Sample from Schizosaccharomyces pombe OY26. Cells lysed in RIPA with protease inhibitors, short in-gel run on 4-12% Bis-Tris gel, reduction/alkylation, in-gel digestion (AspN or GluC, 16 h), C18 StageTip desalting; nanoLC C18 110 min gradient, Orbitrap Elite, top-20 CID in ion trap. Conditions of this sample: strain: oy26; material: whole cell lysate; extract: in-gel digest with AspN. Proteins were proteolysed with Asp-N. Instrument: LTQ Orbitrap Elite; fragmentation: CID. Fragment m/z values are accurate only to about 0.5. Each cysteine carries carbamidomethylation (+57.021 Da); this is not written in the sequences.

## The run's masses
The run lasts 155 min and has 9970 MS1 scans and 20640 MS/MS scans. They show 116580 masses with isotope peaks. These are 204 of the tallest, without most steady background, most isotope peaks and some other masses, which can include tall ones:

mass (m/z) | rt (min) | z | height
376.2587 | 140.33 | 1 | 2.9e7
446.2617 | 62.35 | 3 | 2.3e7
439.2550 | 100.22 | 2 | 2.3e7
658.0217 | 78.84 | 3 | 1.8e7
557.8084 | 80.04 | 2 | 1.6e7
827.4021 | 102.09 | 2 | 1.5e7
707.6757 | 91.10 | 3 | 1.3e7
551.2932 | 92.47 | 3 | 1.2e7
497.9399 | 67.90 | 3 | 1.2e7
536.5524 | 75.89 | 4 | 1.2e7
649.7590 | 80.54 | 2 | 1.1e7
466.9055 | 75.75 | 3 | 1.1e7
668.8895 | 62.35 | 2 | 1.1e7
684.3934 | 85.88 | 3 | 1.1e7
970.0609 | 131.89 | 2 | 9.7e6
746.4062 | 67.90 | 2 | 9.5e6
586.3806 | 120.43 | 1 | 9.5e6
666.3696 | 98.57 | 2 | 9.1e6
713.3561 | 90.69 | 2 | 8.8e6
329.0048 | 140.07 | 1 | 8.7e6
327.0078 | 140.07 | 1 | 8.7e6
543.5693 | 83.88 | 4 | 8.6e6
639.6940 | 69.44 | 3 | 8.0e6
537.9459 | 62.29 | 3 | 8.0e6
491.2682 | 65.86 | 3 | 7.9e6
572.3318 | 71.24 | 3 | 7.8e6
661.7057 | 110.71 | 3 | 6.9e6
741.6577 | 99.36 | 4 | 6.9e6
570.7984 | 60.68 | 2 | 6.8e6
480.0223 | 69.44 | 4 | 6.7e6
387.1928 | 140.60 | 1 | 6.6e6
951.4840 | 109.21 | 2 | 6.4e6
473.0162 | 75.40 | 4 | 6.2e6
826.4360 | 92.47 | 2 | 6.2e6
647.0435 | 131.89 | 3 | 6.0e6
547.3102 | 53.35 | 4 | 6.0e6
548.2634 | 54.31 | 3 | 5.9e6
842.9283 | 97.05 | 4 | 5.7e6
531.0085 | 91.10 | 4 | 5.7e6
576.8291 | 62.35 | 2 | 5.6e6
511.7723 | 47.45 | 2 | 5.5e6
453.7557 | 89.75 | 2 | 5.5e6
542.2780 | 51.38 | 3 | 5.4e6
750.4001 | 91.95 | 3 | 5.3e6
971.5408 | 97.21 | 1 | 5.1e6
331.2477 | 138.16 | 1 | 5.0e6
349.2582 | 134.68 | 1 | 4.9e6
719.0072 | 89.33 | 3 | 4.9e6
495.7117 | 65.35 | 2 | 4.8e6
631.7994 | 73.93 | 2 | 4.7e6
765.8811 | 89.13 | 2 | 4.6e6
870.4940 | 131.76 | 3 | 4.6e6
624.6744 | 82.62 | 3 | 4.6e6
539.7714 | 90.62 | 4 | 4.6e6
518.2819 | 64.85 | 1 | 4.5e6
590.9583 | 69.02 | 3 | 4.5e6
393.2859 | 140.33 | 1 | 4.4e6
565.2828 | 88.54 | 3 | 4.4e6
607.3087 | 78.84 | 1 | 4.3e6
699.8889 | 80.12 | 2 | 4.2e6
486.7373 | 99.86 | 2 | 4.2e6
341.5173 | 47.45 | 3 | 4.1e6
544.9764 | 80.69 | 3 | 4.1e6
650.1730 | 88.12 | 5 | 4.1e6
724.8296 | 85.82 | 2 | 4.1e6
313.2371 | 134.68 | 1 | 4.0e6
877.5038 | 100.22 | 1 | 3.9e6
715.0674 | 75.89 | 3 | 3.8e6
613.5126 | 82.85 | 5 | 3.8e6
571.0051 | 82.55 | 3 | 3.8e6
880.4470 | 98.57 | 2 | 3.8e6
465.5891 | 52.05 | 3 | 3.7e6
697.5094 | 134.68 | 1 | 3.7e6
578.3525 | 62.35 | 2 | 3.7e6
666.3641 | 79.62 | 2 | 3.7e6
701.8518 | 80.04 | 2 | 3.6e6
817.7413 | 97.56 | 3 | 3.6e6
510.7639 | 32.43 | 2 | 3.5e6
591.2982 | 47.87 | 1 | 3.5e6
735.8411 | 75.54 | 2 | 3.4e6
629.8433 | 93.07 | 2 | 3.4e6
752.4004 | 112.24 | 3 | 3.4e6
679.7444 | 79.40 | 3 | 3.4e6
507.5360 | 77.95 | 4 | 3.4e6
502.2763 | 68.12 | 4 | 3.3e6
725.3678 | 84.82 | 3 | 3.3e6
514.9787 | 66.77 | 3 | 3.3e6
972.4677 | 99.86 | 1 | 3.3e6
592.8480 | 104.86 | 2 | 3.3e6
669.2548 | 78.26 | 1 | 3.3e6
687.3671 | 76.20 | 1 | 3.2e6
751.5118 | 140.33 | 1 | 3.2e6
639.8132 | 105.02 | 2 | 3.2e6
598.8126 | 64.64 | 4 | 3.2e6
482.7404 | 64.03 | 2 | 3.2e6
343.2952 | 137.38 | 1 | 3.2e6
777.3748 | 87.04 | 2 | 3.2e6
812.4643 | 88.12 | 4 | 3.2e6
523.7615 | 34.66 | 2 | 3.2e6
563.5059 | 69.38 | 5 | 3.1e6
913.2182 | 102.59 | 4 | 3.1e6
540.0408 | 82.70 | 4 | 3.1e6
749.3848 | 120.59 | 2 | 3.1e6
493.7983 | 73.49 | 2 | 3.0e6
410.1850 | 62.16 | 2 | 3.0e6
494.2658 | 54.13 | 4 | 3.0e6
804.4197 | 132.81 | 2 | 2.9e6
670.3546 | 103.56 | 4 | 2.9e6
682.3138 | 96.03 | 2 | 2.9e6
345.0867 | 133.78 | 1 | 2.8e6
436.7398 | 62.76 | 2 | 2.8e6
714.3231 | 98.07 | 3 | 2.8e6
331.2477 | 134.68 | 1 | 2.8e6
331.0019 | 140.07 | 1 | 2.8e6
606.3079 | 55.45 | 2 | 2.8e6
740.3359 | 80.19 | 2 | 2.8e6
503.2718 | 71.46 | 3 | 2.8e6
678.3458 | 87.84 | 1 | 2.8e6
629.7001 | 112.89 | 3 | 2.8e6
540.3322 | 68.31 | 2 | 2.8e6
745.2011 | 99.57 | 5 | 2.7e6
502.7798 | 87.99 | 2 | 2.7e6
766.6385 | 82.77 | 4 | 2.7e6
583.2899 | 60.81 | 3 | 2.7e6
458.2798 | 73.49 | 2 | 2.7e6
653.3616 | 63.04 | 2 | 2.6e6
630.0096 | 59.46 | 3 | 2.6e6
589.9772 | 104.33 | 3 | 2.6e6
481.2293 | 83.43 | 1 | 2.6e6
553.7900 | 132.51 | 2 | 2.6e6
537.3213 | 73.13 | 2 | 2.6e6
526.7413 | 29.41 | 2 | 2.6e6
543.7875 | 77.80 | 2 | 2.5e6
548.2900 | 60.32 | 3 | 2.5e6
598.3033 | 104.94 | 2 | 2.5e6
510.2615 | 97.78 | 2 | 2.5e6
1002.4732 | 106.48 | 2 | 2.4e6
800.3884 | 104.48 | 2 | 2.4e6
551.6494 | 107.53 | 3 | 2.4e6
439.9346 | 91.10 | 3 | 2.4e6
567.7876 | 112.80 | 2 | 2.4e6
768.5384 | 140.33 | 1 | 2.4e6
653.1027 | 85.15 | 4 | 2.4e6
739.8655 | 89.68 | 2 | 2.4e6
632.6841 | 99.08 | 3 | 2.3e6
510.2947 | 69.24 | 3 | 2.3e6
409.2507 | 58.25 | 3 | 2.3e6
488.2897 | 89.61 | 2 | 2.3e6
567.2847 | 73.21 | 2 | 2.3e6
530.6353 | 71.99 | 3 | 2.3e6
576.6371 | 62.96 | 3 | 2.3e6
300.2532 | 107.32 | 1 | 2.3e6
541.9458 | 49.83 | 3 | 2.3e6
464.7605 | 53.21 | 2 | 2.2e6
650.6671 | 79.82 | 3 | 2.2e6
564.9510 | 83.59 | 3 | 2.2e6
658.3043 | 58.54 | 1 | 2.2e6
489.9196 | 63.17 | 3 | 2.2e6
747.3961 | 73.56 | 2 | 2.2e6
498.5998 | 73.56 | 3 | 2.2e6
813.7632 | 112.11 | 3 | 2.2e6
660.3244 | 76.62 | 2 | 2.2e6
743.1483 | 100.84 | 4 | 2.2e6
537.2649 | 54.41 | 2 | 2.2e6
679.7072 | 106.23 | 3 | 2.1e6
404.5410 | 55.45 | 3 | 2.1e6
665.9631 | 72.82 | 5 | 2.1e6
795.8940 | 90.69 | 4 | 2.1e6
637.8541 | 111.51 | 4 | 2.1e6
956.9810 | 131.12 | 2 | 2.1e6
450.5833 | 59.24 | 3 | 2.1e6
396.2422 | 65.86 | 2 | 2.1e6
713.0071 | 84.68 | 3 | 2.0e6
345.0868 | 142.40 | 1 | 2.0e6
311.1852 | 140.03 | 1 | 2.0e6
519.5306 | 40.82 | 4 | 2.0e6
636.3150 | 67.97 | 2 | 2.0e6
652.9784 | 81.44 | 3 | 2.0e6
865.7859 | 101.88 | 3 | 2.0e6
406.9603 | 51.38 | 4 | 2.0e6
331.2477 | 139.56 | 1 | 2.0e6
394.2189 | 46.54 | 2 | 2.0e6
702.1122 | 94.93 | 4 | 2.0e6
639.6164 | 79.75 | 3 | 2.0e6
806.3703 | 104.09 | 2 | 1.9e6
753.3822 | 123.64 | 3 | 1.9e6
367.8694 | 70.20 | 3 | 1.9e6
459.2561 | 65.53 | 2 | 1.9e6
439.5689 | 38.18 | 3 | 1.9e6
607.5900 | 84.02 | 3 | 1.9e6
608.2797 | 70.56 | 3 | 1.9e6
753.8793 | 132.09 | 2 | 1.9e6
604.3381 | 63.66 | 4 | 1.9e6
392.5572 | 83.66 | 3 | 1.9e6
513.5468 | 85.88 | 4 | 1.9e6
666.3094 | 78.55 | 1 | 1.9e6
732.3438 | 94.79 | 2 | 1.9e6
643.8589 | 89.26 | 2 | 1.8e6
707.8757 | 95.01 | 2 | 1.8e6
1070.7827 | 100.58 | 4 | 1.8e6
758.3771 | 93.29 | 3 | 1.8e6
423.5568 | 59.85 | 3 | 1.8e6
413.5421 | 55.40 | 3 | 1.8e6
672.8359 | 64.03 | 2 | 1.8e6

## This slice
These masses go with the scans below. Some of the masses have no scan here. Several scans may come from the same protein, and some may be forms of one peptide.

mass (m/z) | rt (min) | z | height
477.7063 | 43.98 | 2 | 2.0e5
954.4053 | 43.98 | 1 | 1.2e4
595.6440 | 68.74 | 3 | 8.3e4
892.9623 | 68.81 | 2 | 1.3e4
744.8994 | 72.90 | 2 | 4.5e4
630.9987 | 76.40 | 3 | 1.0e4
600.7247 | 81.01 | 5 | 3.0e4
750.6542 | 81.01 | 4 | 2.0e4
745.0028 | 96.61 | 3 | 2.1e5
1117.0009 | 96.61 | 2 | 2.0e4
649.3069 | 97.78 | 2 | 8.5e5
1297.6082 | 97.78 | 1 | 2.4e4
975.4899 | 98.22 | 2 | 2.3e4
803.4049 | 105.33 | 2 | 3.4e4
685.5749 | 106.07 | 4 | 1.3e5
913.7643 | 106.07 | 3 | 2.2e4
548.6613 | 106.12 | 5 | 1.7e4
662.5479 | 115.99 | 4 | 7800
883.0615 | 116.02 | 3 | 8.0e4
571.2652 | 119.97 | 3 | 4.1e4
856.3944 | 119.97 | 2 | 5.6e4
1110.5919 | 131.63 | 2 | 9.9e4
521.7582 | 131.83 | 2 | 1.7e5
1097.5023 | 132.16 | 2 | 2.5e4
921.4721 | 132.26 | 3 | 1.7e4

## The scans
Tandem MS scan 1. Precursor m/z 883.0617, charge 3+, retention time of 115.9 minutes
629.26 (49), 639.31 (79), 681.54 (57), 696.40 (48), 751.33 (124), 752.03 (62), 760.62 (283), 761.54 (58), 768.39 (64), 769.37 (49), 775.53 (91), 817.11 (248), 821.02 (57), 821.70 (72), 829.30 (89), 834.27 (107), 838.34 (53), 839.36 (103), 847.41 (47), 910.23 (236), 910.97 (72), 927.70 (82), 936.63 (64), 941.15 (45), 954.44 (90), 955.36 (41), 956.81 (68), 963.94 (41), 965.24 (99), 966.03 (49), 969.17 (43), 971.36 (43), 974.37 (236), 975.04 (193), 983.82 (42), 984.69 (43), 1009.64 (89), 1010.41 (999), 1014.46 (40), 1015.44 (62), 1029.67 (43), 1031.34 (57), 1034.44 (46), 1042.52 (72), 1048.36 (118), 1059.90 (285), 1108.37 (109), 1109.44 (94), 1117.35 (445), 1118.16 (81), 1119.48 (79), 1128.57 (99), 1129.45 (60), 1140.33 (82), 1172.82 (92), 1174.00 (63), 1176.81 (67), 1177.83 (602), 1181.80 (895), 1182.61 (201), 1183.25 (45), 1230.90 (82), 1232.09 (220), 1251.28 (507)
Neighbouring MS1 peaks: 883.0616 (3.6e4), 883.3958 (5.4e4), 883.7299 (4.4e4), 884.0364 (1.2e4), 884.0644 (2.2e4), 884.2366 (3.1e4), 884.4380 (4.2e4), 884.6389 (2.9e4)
ID: DAVEDVAEWLEIHGEDASKEEFE
Match probability: 0.99
Matched peaks: 768.39 = y6+; 839.36 = y7+; 954.44 = y8+; 1140.33 = y10+; 639.31 = y11++; 760.62 = y13++; 817.11 = y14++; 910.23 = y15++; 974.37 = y16++; 1010.41 = y17++; 1059.90 = y18++; 1117.35 = y19++; 1181.80 = y20++; 1230.90 = y21++; 829.30 = b8+; 1015.44 = b9+; 1128.57 = b10+; 847.41 = b15++; 1048.36 = b19++; 834.27 = b22+++; 751.33 = y6-NH3+ or y13-H2O++; 955.36 = y8+ M+1; 1129.45 = b10+ M+1

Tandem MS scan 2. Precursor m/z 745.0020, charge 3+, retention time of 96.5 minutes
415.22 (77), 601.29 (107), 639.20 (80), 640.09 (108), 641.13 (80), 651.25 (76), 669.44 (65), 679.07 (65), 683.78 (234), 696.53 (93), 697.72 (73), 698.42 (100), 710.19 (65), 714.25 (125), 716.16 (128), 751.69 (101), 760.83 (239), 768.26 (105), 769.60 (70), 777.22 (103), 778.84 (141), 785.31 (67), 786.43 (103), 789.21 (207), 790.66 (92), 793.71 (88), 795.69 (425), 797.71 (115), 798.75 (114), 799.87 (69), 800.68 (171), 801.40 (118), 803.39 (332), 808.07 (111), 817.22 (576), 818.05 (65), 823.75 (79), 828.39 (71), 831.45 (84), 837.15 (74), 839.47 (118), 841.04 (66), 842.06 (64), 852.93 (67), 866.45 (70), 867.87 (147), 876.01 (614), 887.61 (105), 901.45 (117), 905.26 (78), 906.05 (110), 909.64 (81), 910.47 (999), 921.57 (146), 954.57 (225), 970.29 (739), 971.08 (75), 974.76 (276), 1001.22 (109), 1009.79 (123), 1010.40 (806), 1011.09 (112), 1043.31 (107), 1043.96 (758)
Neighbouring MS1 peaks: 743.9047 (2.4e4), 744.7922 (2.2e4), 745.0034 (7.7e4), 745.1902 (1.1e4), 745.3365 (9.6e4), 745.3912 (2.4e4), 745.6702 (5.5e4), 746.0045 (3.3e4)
Against scan 1, this peptide measures about 414.18 Da lighter. Recurring here: that scan's y6+, y7+, y8+, y11++, y14++, y16++ and y17++. Shifted by that mass, divided by the ion's charge: scan 1's b8+ to 415.22 (b4+ here), b9+ to 601.29 (b5+ here), b10+ to 714.25 (b6+ here), b19++ to 841.04 (b15++ here).
ID: DVAEWLEIHGEDASKEEFE
Match probability: 0.99
Matched peaks: 768.26 = y6+; 839.47 = y7+; 954.57 = y8+; 639.20 = y11++; 817.22 = y14++; 974.76 = y16++; 1010.40 = y17++; 415.22 = b4+; 601.29 = b5+; 714.25 = b6+; 777.22 = b14++; 841.04 = b15++; 970.29 = b17++; 1043.96 = b18++

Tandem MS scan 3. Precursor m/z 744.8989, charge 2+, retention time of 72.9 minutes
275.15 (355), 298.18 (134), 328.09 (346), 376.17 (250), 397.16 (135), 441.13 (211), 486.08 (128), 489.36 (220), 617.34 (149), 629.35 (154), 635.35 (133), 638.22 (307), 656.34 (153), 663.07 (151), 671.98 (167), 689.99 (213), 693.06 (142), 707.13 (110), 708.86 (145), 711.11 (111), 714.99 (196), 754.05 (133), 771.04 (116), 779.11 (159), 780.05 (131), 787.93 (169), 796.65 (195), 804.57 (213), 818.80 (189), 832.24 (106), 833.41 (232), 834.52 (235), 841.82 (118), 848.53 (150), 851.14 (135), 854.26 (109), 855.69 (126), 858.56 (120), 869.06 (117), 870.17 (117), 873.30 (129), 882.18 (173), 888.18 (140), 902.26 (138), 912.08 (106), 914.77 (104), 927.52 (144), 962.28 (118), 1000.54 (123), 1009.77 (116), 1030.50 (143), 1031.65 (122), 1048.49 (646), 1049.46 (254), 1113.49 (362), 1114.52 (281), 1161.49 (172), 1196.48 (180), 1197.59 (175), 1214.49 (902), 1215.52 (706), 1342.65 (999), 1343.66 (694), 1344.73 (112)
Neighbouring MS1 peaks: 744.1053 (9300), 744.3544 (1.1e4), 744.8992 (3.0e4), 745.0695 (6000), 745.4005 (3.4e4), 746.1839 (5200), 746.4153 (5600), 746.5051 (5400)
ID: DVLISQSEQLTKQ
Match probability: 0.99
Matched peaks: 275.15 = y2+; 376.17 = y3+; 489.36 = y4+; 617.34 = y5+; 833.41 = y7+; 1048.49 = y9+; 1161.49 = y10+; 328.09 = b3+; 441.13 = b4+; 656.34 = b6+; 1000.54 = b9+; 1113.49 = b10+; 1214.49 = b11+; 1342.65 = b12+; 671.98 = b12++; 1030.50 = y9-H2O+; 854.26 = b8-H2O+; 1196.48 = b11-H2O+; 638.22 = y11++ or b6-H2O+; 1049.46 = y9+ M+1; 1114.52 = b10+ M+1; 1215.52 = b11+ M+1; 1343.66 = b12+ M+1

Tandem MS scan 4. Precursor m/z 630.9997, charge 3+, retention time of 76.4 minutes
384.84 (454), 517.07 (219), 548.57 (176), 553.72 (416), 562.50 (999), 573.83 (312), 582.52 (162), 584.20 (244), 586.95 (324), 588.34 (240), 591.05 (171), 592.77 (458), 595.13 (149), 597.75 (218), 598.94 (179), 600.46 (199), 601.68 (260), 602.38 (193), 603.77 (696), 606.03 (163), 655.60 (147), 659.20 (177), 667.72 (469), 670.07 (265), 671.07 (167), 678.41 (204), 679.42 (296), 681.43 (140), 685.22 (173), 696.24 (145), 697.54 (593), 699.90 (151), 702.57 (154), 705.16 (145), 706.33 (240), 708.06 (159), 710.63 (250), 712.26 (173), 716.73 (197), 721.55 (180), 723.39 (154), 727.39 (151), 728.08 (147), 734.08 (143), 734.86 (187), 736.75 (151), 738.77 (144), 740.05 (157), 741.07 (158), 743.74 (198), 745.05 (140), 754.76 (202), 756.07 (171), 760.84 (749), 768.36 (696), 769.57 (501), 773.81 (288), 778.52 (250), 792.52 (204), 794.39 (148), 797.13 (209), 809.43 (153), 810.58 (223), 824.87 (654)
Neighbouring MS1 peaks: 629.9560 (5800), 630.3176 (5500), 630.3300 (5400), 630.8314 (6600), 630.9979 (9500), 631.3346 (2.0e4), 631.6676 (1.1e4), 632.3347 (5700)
ID: DQQWQRPALPAINPEK
Match probability: 0.85
Matched peaks: 600.46 = y5+; 768.36 = y7+; 384.84 = y7++; 603.77 = y11++; 667.72 = y12++; 760.84 = y13++; 824.87 = y14++; 592.77 = y15+++; 562.50 = b9++

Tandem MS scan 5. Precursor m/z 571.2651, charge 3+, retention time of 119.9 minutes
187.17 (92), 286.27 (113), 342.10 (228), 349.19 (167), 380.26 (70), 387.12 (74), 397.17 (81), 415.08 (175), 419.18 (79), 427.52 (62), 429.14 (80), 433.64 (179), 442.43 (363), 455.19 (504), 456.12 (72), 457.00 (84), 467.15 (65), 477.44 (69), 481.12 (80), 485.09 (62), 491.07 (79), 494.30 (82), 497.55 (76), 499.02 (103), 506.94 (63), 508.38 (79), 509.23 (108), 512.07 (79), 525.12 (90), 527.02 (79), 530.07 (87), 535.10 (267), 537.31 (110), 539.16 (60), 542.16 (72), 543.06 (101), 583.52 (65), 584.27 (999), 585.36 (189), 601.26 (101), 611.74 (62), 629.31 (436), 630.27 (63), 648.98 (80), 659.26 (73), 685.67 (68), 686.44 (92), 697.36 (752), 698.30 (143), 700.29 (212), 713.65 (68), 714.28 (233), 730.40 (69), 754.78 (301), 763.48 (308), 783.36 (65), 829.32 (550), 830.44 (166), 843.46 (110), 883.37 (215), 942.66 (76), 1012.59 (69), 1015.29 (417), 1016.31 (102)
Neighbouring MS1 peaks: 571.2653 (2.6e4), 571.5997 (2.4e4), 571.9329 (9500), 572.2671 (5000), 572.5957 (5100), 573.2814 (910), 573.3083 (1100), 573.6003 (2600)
Compared with scan 1, the neutral mass is about 935.39 Da lighter. Shared peaks include that scan's b8+ and b9+. Moved by the same mass, divided by the ion's charge: scan 1's y14++ to 349.19 (y6++ here), y15++ to 442.43 (y7++ here), y16++ to 506.94 (y8++ here), y20++ to 714.28 (y12++ here), y21++ to 763.48 (y13++ here).
ID: DAVEDVAEWLEIHGE
Match probability: 0.99
Matched peaks: 342.10 = y3+; 455.19 = y4+; 584.27 = y5+; 697.36 = y6+; 349.19 = y6++; 883.37 = y7+; 442.43 = y7++; 506.94 = y8++; 542.16 = y9++; 714.28 = y12++; 763.48 = y13++; 530.07 = b5+; 700.29 = b7+; 829.32 = b8+; 1015.29 = b9+; 508.38 = b9++; 754.78 = b13++; 397.17 = b4-H2O+; 512.07 = b5-H2O+; 387.12 = a4+; 601.26 = a6+; 415.08 = b4+ or b8++; 629.31 = b11++ or b6+; 456.12 = y4+ M+1; 585.36 = y5+ M+1; 698.30 = y6+ M+1; 830.44 = b8+ M+1; 1016.31 = b9+ M+1

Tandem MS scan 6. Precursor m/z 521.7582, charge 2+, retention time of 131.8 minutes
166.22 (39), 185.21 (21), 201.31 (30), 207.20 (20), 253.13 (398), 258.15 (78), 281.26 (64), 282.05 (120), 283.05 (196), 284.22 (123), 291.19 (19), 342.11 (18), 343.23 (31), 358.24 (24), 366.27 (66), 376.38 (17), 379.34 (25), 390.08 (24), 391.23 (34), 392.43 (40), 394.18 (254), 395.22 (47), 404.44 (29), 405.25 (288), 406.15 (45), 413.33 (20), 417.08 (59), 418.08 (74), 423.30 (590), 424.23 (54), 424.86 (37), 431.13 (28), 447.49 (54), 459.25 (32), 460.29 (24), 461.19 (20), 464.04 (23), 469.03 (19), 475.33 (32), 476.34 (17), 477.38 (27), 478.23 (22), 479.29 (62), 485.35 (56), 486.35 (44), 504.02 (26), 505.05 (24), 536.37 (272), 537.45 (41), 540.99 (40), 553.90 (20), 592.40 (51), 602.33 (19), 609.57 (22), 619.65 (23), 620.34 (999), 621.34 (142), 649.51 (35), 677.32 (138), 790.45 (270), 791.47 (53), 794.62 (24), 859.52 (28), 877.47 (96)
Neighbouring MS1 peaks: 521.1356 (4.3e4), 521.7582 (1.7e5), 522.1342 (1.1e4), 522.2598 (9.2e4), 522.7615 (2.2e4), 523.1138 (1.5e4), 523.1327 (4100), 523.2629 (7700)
ID: DDYLLGLSF
Match probability: 0.98
Matched peaks: 166.22 = y1+; 253.13 = y2+; 366.27 = y3+; 423.30 = y4+; 536.37 = y5+; 649.51 = y6+; 394.18 = b3+; 620.34 = b5+; 677.32 = b6+; 790.45 = b7+; 877.47 = b8+; 405.25 = y4-H2O+; 602.33 = b5-H2O+; 859.52 = b8-H2O+; 479.29 = a4+; 395.22 = b3+ M+1; 406.15 = y4-H2O+ M+1; 424.23 = y4+ M+1; 537.45 = y5+ M+1; 621.34 = b5+ M+1; 791.47 = b7+ M+1

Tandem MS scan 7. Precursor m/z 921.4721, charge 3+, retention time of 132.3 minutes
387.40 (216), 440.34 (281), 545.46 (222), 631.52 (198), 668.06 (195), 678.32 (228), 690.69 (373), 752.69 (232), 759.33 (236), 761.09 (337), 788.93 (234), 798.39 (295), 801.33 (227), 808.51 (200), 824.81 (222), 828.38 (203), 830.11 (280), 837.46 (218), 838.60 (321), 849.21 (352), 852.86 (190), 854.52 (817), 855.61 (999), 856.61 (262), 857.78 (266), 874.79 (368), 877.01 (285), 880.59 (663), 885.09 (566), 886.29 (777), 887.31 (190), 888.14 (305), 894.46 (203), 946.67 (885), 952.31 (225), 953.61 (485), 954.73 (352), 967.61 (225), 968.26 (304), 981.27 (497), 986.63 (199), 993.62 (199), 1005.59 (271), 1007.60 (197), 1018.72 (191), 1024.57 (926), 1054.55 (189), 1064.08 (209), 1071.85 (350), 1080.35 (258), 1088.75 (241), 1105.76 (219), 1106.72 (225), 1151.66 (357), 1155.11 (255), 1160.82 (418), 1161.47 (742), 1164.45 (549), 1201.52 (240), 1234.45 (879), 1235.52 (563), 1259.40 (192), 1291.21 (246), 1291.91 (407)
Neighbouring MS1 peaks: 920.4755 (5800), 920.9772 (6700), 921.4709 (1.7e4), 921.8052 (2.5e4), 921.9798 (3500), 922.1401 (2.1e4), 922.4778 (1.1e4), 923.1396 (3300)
ID: DLNLDEEYLPFVLFTVPSKVFNY
Match probability: 0.90
Matched peaks: 854.52 = y7+; 953.61 = y8+; 1054.55 = y9+; 1201.52 = y10+; 886.29 = y15++; 967.61 = y16++; 1160.82 = b20++; 1234.45 = b21++; 1291.21 = b22++; 837.46 = y7-NH3+; 801.33 = a7+; 954.73 = y8+ M+1

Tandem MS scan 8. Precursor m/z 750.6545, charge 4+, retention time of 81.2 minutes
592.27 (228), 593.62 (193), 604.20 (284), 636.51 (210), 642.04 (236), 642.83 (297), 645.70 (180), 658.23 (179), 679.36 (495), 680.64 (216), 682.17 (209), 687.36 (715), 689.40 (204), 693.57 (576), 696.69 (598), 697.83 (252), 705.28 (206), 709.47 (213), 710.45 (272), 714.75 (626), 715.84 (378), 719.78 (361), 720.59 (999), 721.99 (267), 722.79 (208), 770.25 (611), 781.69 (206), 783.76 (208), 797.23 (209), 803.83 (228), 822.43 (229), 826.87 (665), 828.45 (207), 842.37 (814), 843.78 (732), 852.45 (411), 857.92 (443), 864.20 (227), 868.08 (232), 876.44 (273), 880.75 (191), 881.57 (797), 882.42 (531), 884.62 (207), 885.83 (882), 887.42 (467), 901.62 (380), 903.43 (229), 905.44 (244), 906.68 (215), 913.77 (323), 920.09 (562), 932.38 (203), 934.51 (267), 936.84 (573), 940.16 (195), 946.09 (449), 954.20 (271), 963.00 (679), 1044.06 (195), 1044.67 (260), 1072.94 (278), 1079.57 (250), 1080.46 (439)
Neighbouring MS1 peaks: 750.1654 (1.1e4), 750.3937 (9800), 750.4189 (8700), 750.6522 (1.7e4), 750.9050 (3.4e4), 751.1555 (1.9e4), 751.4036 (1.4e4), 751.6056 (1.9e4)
ID: DKILKERIEARNTLENYAYSLKGQF
Match probability: 0.90
Matched peaks: 592.27 = y5+; 679.36 = y6+; 842.37 = y7+; 905.44 = b15++; 963.00 = b16++; 1044.06 = b17++; 1079.57 = b18++

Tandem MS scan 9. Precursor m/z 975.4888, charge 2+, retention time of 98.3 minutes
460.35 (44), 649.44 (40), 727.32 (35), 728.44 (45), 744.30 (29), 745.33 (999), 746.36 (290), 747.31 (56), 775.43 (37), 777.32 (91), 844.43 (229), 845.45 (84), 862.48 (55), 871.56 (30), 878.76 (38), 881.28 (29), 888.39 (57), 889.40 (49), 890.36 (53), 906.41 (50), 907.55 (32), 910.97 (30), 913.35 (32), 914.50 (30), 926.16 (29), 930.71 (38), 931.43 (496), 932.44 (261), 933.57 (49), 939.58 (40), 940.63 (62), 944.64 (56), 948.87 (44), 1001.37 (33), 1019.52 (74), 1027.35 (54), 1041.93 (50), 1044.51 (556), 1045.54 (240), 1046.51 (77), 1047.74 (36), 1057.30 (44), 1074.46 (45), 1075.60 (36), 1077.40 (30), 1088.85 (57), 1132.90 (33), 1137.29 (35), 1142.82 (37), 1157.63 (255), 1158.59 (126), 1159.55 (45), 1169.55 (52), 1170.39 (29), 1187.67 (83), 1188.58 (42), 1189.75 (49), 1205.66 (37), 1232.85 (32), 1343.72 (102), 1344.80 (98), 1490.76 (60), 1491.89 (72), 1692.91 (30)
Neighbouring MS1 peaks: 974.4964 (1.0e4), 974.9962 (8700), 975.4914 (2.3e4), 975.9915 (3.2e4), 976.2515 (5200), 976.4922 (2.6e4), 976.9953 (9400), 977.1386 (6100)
ID: [Acetyl]-SKSDFWILSVPSRGGSNA
Match probability: 0.99
Matched peaks: 745.33 = y8+; 844.43 = y9+; 931.43 = y10+; 1044.51 = y11+; 1157.63 = y12+; 1343.72 = y13+; 1490.76 = y14+; 1692.91 = y16+; 910.97 = y17++; 906.41 = b7+; 1019.52 = b8+; 1205.66 = b10+; 727.32 = y8-H2O+; 913.35 = y10-H2O+; 775.43 = b6-H2O+; 888.39 = b7-H2O+; 1187.67 = b10-H2O+; 746.36 = y8+ M+1; 845.45 = y9+ M+1; 907.55 = b7+ M+1; 932.44 = y10+ M+1; 1045.54 = y11+ M+1; 1158.59 = y12+ M+1; 1344.80 = y13+ M+1

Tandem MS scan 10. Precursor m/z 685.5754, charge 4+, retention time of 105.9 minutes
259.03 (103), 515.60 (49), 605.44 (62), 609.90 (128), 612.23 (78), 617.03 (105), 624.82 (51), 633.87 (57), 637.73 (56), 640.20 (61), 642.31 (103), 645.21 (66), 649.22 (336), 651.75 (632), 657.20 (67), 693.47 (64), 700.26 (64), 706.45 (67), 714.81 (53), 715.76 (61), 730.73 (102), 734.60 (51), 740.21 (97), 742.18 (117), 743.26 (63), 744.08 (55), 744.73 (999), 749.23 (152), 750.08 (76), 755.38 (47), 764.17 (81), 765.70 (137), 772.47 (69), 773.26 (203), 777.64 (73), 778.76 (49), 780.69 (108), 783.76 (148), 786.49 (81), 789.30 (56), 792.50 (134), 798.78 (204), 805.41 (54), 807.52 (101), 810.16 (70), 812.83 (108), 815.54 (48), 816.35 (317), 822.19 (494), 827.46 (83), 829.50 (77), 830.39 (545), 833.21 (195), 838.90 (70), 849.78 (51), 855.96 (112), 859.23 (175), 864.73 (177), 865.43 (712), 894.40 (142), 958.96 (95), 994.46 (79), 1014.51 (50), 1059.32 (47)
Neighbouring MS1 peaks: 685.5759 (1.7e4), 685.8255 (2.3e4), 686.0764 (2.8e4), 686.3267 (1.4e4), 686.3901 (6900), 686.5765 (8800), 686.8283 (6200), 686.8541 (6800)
ID: DKGRLSEEDIERMVKEAEEFAEE
Match probability: 0.99
Matched peaks: 734.60 = y12++; 798.78 = y13++; 786.49 = b7+; 714.81 = b12++; 780.69 = b13++; 830.39 = b14++; 894.40 = b15++; 958.96 = b16++; 749.23 = b19+++; 822.19 = b21+++; 259.03 = y2-H2O+

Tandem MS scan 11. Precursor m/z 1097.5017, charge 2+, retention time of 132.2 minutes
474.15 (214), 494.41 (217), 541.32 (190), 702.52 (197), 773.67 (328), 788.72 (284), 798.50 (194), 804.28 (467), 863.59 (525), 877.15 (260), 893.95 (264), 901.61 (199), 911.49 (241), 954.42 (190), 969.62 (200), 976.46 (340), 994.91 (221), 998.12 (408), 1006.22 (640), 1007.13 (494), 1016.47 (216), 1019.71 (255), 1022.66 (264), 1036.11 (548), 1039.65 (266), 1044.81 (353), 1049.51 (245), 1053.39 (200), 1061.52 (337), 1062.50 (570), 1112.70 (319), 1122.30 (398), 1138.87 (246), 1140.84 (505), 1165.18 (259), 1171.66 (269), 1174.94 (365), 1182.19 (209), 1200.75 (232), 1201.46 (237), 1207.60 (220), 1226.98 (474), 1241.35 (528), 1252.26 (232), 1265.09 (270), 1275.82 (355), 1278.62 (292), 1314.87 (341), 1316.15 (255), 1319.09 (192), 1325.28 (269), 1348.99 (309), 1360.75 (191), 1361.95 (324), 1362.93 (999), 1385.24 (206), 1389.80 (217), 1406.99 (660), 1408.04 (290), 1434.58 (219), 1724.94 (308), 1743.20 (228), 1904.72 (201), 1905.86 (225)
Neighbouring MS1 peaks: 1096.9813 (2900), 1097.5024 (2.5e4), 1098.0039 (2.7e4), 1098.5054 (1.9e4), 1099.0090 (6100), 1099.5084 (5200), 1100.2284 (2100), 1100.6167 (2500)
ID: DIDNTGTYLWNIATYYEAA
Match probability: 0.55
Matched peaks: 901.61 = y8+; 1201.46 = y10+; 1314.87 = y11+; 1904.72 = b16+; 541.32 = b5-H2O+; 1905.86 = b16+ M+1

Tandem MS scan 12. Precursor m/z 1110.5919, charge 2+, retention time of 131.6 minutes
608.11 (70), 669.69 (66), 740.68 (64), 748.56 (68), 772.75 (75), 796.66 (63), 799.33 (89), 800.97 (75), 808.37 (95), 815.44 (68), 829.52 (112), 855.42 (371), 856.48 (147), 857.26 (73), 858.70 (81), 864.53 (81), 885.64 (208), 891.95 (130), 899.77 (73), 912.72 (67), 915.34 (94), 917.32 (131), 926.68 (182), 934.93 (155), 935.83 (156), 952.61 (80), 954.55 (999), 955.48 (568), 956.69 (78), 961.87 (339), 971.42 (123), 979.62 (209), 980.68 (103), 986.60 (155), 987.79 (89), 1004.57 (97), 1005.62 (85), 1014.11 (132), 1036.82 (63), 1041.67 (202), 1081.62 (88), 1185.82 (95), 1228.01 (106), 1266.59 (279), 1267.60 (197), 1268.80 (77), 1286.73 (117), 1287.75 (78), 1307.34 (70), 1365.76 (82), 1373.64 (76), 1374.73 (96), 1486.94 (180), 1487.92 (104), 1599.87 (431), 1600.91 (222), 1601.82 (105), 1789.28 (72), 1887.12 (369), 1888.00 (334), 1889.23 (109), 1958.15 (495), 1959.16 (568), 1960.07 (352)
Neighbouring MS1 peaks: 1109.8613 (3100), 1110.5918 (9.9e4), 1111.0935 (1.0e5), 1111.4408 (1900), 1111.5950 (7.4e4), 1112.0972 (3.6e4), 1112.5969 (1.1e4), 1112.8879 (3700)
ID: DDIERLLVSGSTSLISTVAPF
Match probability: 0.99
Matched peaks: 1266.59 = y13+; 1365.76 = y14+; 855.42 = b7+; 954.55 = b8+; 1041.67 = b9+; 1185.82 = b11+; 1286.73 = b12+; 1373.64 = b13+; 1486.94 = b14+; 1599.87 = b15+; 1887.12 = b18+; 1958.15 = b19+; 979.62 = b19++; 829.52 = y8-H2O+; 1081.62 = b10-NH3+; 926.68 = a8+; 856.48 = b7+ M+1; 955.48 = b8+ M+1; 1267.60 = y13+ M+1; 1287.75 = b12+ M+1; 1487.92 = b14+ M+1; 1600.91 = b15+ M+1; 1888.00 = b18+ M+1; 1959.16 = b19+ M+1

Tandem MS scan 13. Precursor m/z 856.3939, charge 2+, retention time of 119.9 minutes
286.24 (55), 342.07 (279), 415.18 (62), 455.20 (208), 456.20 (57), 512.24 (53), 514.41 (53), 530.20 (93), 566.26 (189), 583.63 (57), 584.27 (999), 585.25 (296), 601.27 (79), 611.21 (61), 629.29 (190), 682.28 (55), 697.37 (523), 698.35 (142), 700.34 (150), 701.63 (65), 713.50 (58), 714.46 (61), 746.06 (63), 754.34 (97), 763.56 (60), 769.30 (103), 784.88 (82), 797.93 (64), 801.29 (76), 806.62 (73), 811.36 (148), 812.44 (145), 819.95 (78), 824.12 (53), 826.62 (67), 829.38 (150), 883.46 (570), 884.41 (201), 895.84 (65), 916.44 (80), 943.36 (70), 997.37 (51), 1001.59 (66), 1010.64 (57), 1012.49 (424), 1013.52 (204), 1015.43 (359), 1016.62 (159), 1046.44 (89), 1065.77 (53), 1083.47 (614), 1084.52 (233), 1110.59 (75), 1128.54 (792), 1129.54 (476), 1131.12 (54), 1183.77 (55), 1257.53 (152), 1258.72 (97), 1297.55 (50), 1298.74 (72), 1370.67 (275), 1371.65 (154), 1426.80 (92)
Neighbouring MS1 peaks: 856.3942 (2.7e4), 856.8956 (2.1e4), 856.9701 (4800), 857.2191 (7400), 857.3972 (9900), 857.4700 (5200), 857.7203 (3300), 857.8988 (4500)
The same neutral mass as scan 5, in a different charge state and at about the same time. Shared peaks include that scan's b8+, b9+, y3+, y4+, y5+, y6+, y7+ and y13++.
ID: DAVEDVAEWLEIHGE
Match probability: 0.99
Matched peaks: 342.07 = y3+; 455.20 = y4+; 584.27 = y5+; 697.37 = y6+; 883.46 = y7+; 1012.49 = y8+; 1083.47 = y9+; 1297.55 = y11+; 1426.80 = y12+; 763.56 = y13++; 286.24 = b3+; 415.18 = b4+; 530.20 = b5+; 629.29 = b6+; 700.34 = b7+; 829.38 = b8+; 1015.43 = b9+; 1128.54 = b10+; 1257.53 = b11+; 1370.67 = b12+; 566.26 = y5-H2O+; 512.24 = b5-H2O+; 611.21 = b6-H2O+; 682.28 = b7-H2O+; 811.36 = b8-H2O+; 997.37 = b9-H2O+; 1110.59 = b10-H2O+; 601.27 = a6+; 801.29 = a8+; 754.34 = b13++ or y13-H2O++; 456.20 = y4+ M+1; 585.25 = y5+ M+1; 698.35 = y6+ M+1; 884.41 = y7+ M+1; 1013.52 = y8+ M+1; 1016.62 = b9+ M+1; 1084.52 = y9+ M+1; 1129.54 = b10+ M+1; 1258.72 = b11+ M+1; 1371.65 = b12+ M+1

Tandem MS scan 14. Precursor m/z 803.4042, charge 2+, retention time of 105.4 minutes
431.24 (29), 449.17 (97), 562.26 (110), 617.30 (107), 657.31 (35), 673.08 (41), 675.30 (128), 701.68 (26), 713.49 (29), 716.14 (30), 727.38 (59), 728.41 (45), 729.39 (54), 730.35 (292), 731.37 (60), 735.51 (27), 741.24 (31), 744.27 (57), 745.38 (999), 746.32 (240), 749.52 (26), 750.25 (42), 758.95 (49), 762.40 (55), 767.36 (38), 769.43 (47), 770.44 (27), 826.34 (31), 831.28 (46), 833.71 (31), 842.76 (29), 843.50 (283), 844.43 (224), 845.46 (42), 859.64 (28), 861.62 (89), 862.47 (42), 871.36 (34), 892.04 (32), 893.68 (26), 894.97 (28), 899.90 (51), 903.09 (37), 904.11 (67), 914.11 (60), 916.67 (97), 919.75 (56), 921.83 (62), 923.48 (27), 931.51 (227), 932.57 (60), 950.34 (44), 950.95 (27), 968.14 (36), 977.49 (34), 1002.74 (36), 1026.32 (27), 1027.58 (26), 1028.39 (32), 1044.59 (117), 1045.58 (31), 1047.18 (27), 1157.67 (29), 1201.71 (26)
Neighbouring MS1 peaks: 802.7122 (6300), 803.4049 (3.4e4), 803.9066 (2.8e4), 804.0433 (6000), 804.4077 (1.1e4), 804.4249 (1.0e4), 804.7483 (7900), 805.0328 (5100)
Against scan 9, this peptide measures about 344.17 Da lighter. The peaks in common include that scan's y8+, y9+, y10+, y11+ and y12+. Shifted by that mass: scan 9's b7+ to 562.26 (b4+ here), b8+ to 675.30 (b5+ here), b10+ to 861.62 (b7+ here).
ID: DFWILSVPSRGGSNA
Match probability: 0.99
Matched peaks: 745.38 = y8+; 844.43 = y9+; 931.51 = y10+; 1044.59 = y11+; 1157.67 = y12+; 449.17 = b3+; 562.26 = b4+; 675.30 = b5+; 762.40 = b6+; 861.62 = b7+; 1045.58 = b9+; 1201.71 = b10+; 727.38 = y8-H2O+; 826.34 = y9-H2O+; 431.24 = b3-H2O+; 657.31 = b5-H2O+; 843.50 = b7-H2O+; 746.32 = y8+ M+1; 845.46 = y9+ M+1; 862.47 = b7+ M+1; 932.57 = y10+ M+1

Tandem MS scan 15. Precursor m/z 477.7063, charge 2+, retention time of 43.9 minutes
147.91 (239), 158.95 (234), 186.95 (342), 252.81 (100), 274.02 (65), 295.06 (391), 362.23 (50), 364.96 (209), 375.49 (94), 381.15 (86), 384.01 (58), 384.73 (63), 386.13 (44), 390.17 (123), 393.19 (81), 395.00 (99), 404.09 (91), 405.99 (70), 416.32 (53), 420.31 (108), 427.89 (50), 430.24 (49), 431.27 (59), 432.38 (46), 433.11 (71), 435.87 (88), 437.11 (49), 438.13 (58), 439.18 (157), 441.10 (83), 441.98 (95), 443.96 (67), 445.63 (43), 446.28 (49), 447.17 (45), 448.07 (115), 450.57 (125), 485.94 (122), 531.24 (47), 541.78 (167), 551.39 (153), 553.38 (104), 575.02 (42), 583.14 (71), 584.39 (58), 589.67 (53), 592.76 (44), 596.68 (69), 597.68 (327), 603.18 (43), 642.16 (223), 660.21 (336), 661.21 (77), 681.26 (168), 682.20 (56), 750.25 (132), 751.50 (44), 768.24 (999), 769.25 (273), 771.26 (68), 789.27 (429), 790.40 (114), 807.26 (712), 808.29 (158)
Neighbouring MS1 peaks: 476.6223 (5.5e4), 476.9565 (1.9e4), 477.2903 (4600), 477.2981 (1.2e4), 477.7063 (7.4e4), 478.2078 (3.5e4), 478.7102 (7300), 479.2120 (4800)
ID: DASKEEFE
Match probability: 0.99
Matched peaks: 147.91 = y1+; 295.06 = y2+; 681.26 = y5+; 768.24 = y6+; 384.73 = y6++; 420.31 = y7++; 186.95 = b2+; 274.02 = b3+; 531.24 = b5+; 660.21 = b6+; 807.26 = b7+; 404.09 = b7++; 405.99 = y3-H2O+; 750.25 = y6-H2O+; 642.16 = b6-H2O+; 789.27 = b7-H2O+; 158.95 = a2+; 661.21 = b6+ M+1; 682.20 = y5+ M+1; 769.25 = y6+ M+1; 790.40 = b7-H2O+ M+1; 808.29 = b7+ M+1

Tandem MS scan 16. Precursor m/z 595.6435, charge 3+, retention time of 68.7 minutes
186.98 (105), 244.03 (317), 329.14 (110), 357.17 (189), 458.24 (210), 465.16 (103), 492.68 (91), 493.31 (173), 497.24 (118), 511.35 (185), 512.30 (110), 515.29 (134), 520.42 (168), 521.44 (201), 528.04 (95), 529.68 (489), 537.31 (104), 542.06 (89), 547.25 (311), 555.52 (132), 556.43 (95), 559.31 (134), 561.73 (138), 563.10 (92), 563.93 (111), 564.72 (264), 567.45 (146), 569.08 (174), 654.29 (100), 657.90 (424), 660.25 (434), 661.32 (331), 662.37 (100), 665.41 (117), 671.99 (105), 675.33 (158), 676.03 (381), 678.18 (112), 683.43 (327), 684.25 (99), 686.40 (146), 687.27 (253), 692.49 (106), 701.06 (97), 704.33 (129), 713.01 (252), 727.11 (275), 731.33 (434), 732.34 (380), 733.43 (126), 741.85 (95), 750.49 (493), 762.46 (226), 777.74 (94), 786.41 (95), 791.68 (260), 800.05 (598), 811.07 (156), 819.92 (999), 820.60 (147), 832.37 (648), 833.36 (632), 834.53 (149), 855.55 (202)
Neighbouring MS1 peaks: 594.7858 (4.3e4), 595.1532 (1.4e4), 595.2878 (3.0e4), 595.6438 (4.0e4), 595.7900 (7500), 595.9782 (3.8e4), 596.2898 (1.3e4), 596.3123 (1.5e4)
ID: DAVVHPITQKLYSEGAG
Match probability: 0.99
Matched peaks: 701.06 = y13++; 750.49 = y14++; 800.05 = y15++; 186.98 = b2+; 683.43 = b12++; 727.11 = b13++; 819.92 = b15++; 547.25 = b15+++; 855.55 = b16++

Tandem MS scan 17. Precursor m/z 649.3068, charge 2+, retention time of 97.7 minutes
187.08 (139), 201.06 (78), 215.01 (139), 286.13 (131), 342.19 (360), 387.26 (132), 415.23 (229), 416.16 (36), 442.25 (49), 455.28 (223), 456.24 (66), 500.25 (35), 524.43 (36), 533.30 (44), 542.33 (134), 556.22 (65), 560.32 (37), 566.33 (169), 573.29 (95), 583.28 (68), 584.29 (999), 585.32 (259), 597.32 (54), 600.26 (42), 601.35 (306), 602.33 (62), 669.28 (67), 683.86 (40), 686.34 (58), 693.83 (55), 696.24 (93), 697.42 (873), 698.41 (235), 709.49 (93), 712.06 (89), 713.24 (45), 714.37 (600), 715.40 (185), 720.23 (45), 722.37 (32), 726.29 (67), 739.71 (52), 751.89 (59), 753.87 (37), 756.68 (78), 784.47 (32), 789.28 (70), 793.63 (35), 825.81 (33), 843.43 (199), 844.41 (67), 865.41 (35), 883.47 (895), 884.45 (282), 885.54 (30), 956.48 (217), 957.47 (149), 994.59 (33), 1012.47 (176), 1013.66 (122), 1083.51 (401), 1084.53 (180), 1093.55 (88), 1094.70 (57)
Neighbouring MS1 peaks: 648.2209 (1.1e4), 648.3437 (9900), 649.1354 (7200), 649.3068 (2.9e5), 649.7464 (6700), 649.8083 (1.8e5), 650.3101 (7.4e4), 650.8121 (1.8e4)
Relative to scan 13, this peptide measures about 414.17 Da lighter. Shared peaks include that scan's y3+, y4+, y5+, y6+, y7+, y8+ and y9+. Moved by the same mass: scan 13's b6+ to 215.01 (b2+ here), b7+ to 286.13 (b3+ here), b8+ to 415.23 (b4+ here), b9+ to 601.35 (b5+ here), b10+ to 714.37 (b6+ here).
ID: DVAEWLEIHGE
Match probability: 0.99
Matched peaks: 342.19 = y3+; 455.28 = y4+; 584.29 = y5+; 697.42 = y6+; 883.47 = y7+; 442.25 = y7++; 1012.47 = y8+; 1083.51 = y9+; 542.33 = y9++; 215.01 = b2+; 286.13 = b3+; 415.23 = b4+; 601.35 = b5+; 714.37 = b6+; 843.43 = b7+; 956.48 = b8+; 1093.55 = b9+; 566.33 = y5-H2O+; 865.41 = y7-H2O+; 994.59 = y8-H2O+; 583.28 = b5-H2O+; 387.26 = a4+; 573.29 = a5+; 686.34 = a6+; 187.08 = a2+ or y2-H2O+; 416.16 = b4+ M+1; 456.24 = y4+ M+1; 585.32 = y5+ M+1; 602.33 = b5+ M+1; 698.41 = y6+ M+1; 715.40 = b6+ M+1; 844.41 = b7+ M+1; 884.45 = y7+ M+1; 957.47 = b8+ M+1; 1013.66 = y8+ M+1; 1084.53 = y9+ M+1; 1094.70 = b9+ M+1

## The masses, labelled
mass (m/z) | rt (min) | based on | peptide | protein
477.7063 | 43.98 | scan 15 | DASKEEFE | bip1
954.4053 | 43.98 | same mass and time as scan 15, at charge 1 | DASKEEFE | bip1
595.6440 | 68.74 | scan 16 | DAVVHPITQKLYSEGAG | bip1
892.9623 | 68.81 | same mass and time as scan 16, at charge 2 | DAVVHPITQKLYSEGAG | bip1
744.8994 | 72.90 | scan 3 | DVLISQSEQLTKQ | vma5
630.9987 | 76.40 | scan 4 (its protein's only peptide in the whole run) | DQQWQRPALPAINPEK | pol3 (rests on one peptide)
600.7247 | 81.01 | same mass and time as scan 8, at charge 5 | DKILKERIEARNTLENYAYSLKGQF | bip1
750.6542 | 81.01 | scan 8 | DKILKERIEARNTLENYAYSLKGQF | bip1
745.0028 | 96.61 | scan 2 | DVAEWLEIHGEDASKEEFE | bip1
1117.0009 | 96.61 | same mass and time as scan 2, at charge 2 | DVAEWLEIHGEDASKEEFE | bip1
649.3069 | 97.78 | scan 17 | DVAEWLEIHGE | bip1
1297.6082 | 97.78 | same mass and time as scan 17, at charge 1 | DVAEWLEIHGE | bip1
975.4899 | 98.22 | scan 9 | [Acetyl]-SKSDFWILSVPSRGGSNA | vma5
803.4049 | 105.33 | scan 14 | DFWILSVPSRGGSNA | vma5
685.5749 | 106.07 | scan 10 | DKGRLSEEDIERMVKEAEEFAEE | bip1
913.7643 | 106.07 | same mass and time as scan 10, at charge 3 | DKGRLSEEDIERMVKEAEEFAEE | bip1
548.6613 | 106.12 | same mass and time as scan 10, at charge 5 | DKGRLSEEDIERMVKEAEEFAEE | bip1
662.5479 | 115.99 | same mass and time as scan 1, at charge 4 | DAVEDVAEWLEIHGEDASKEEFE | bip1
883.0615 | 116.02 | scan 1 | DAVEDVAEWLEIHGEDASKEEFE | bip1
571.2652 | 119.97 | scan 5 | DAVEDVAEWLEIHGE | bip1
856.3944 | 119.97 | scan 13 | DAVEDVAEWLEIHGE | bip1
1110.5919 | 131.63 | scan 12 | DDIERLLVSGSTSLISTVAPF | vma5
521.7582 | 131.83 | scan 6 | DDYLLGLSF | SPBC1E8.05
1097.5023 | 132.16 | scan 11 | DIDNTGTYLWNIATYYEAA (uncertain) | SPBC1E8.05, if the peptide is right
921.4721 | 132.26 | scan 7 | DLNLDEEYLPFVLFTVPSKVFNY | vma5

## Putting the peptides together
- Scans 1, 2, 5, 8, 10, 13, 15, 16 and 17: 8 peptides of Endoplasmic reticulum chaperone BiP (bip1, P36604). These scans cover residues 534-581, 601-623 and 630-646 of its 663 residues.
- Scans 3, 7, 9, 12 and 14: 5 peptides of V-type proton ATPase subunit C (vma5, Q9HDW6). These scans cover residues 2-19, 23-43, 54-66 and 372-394 of its 394 residues.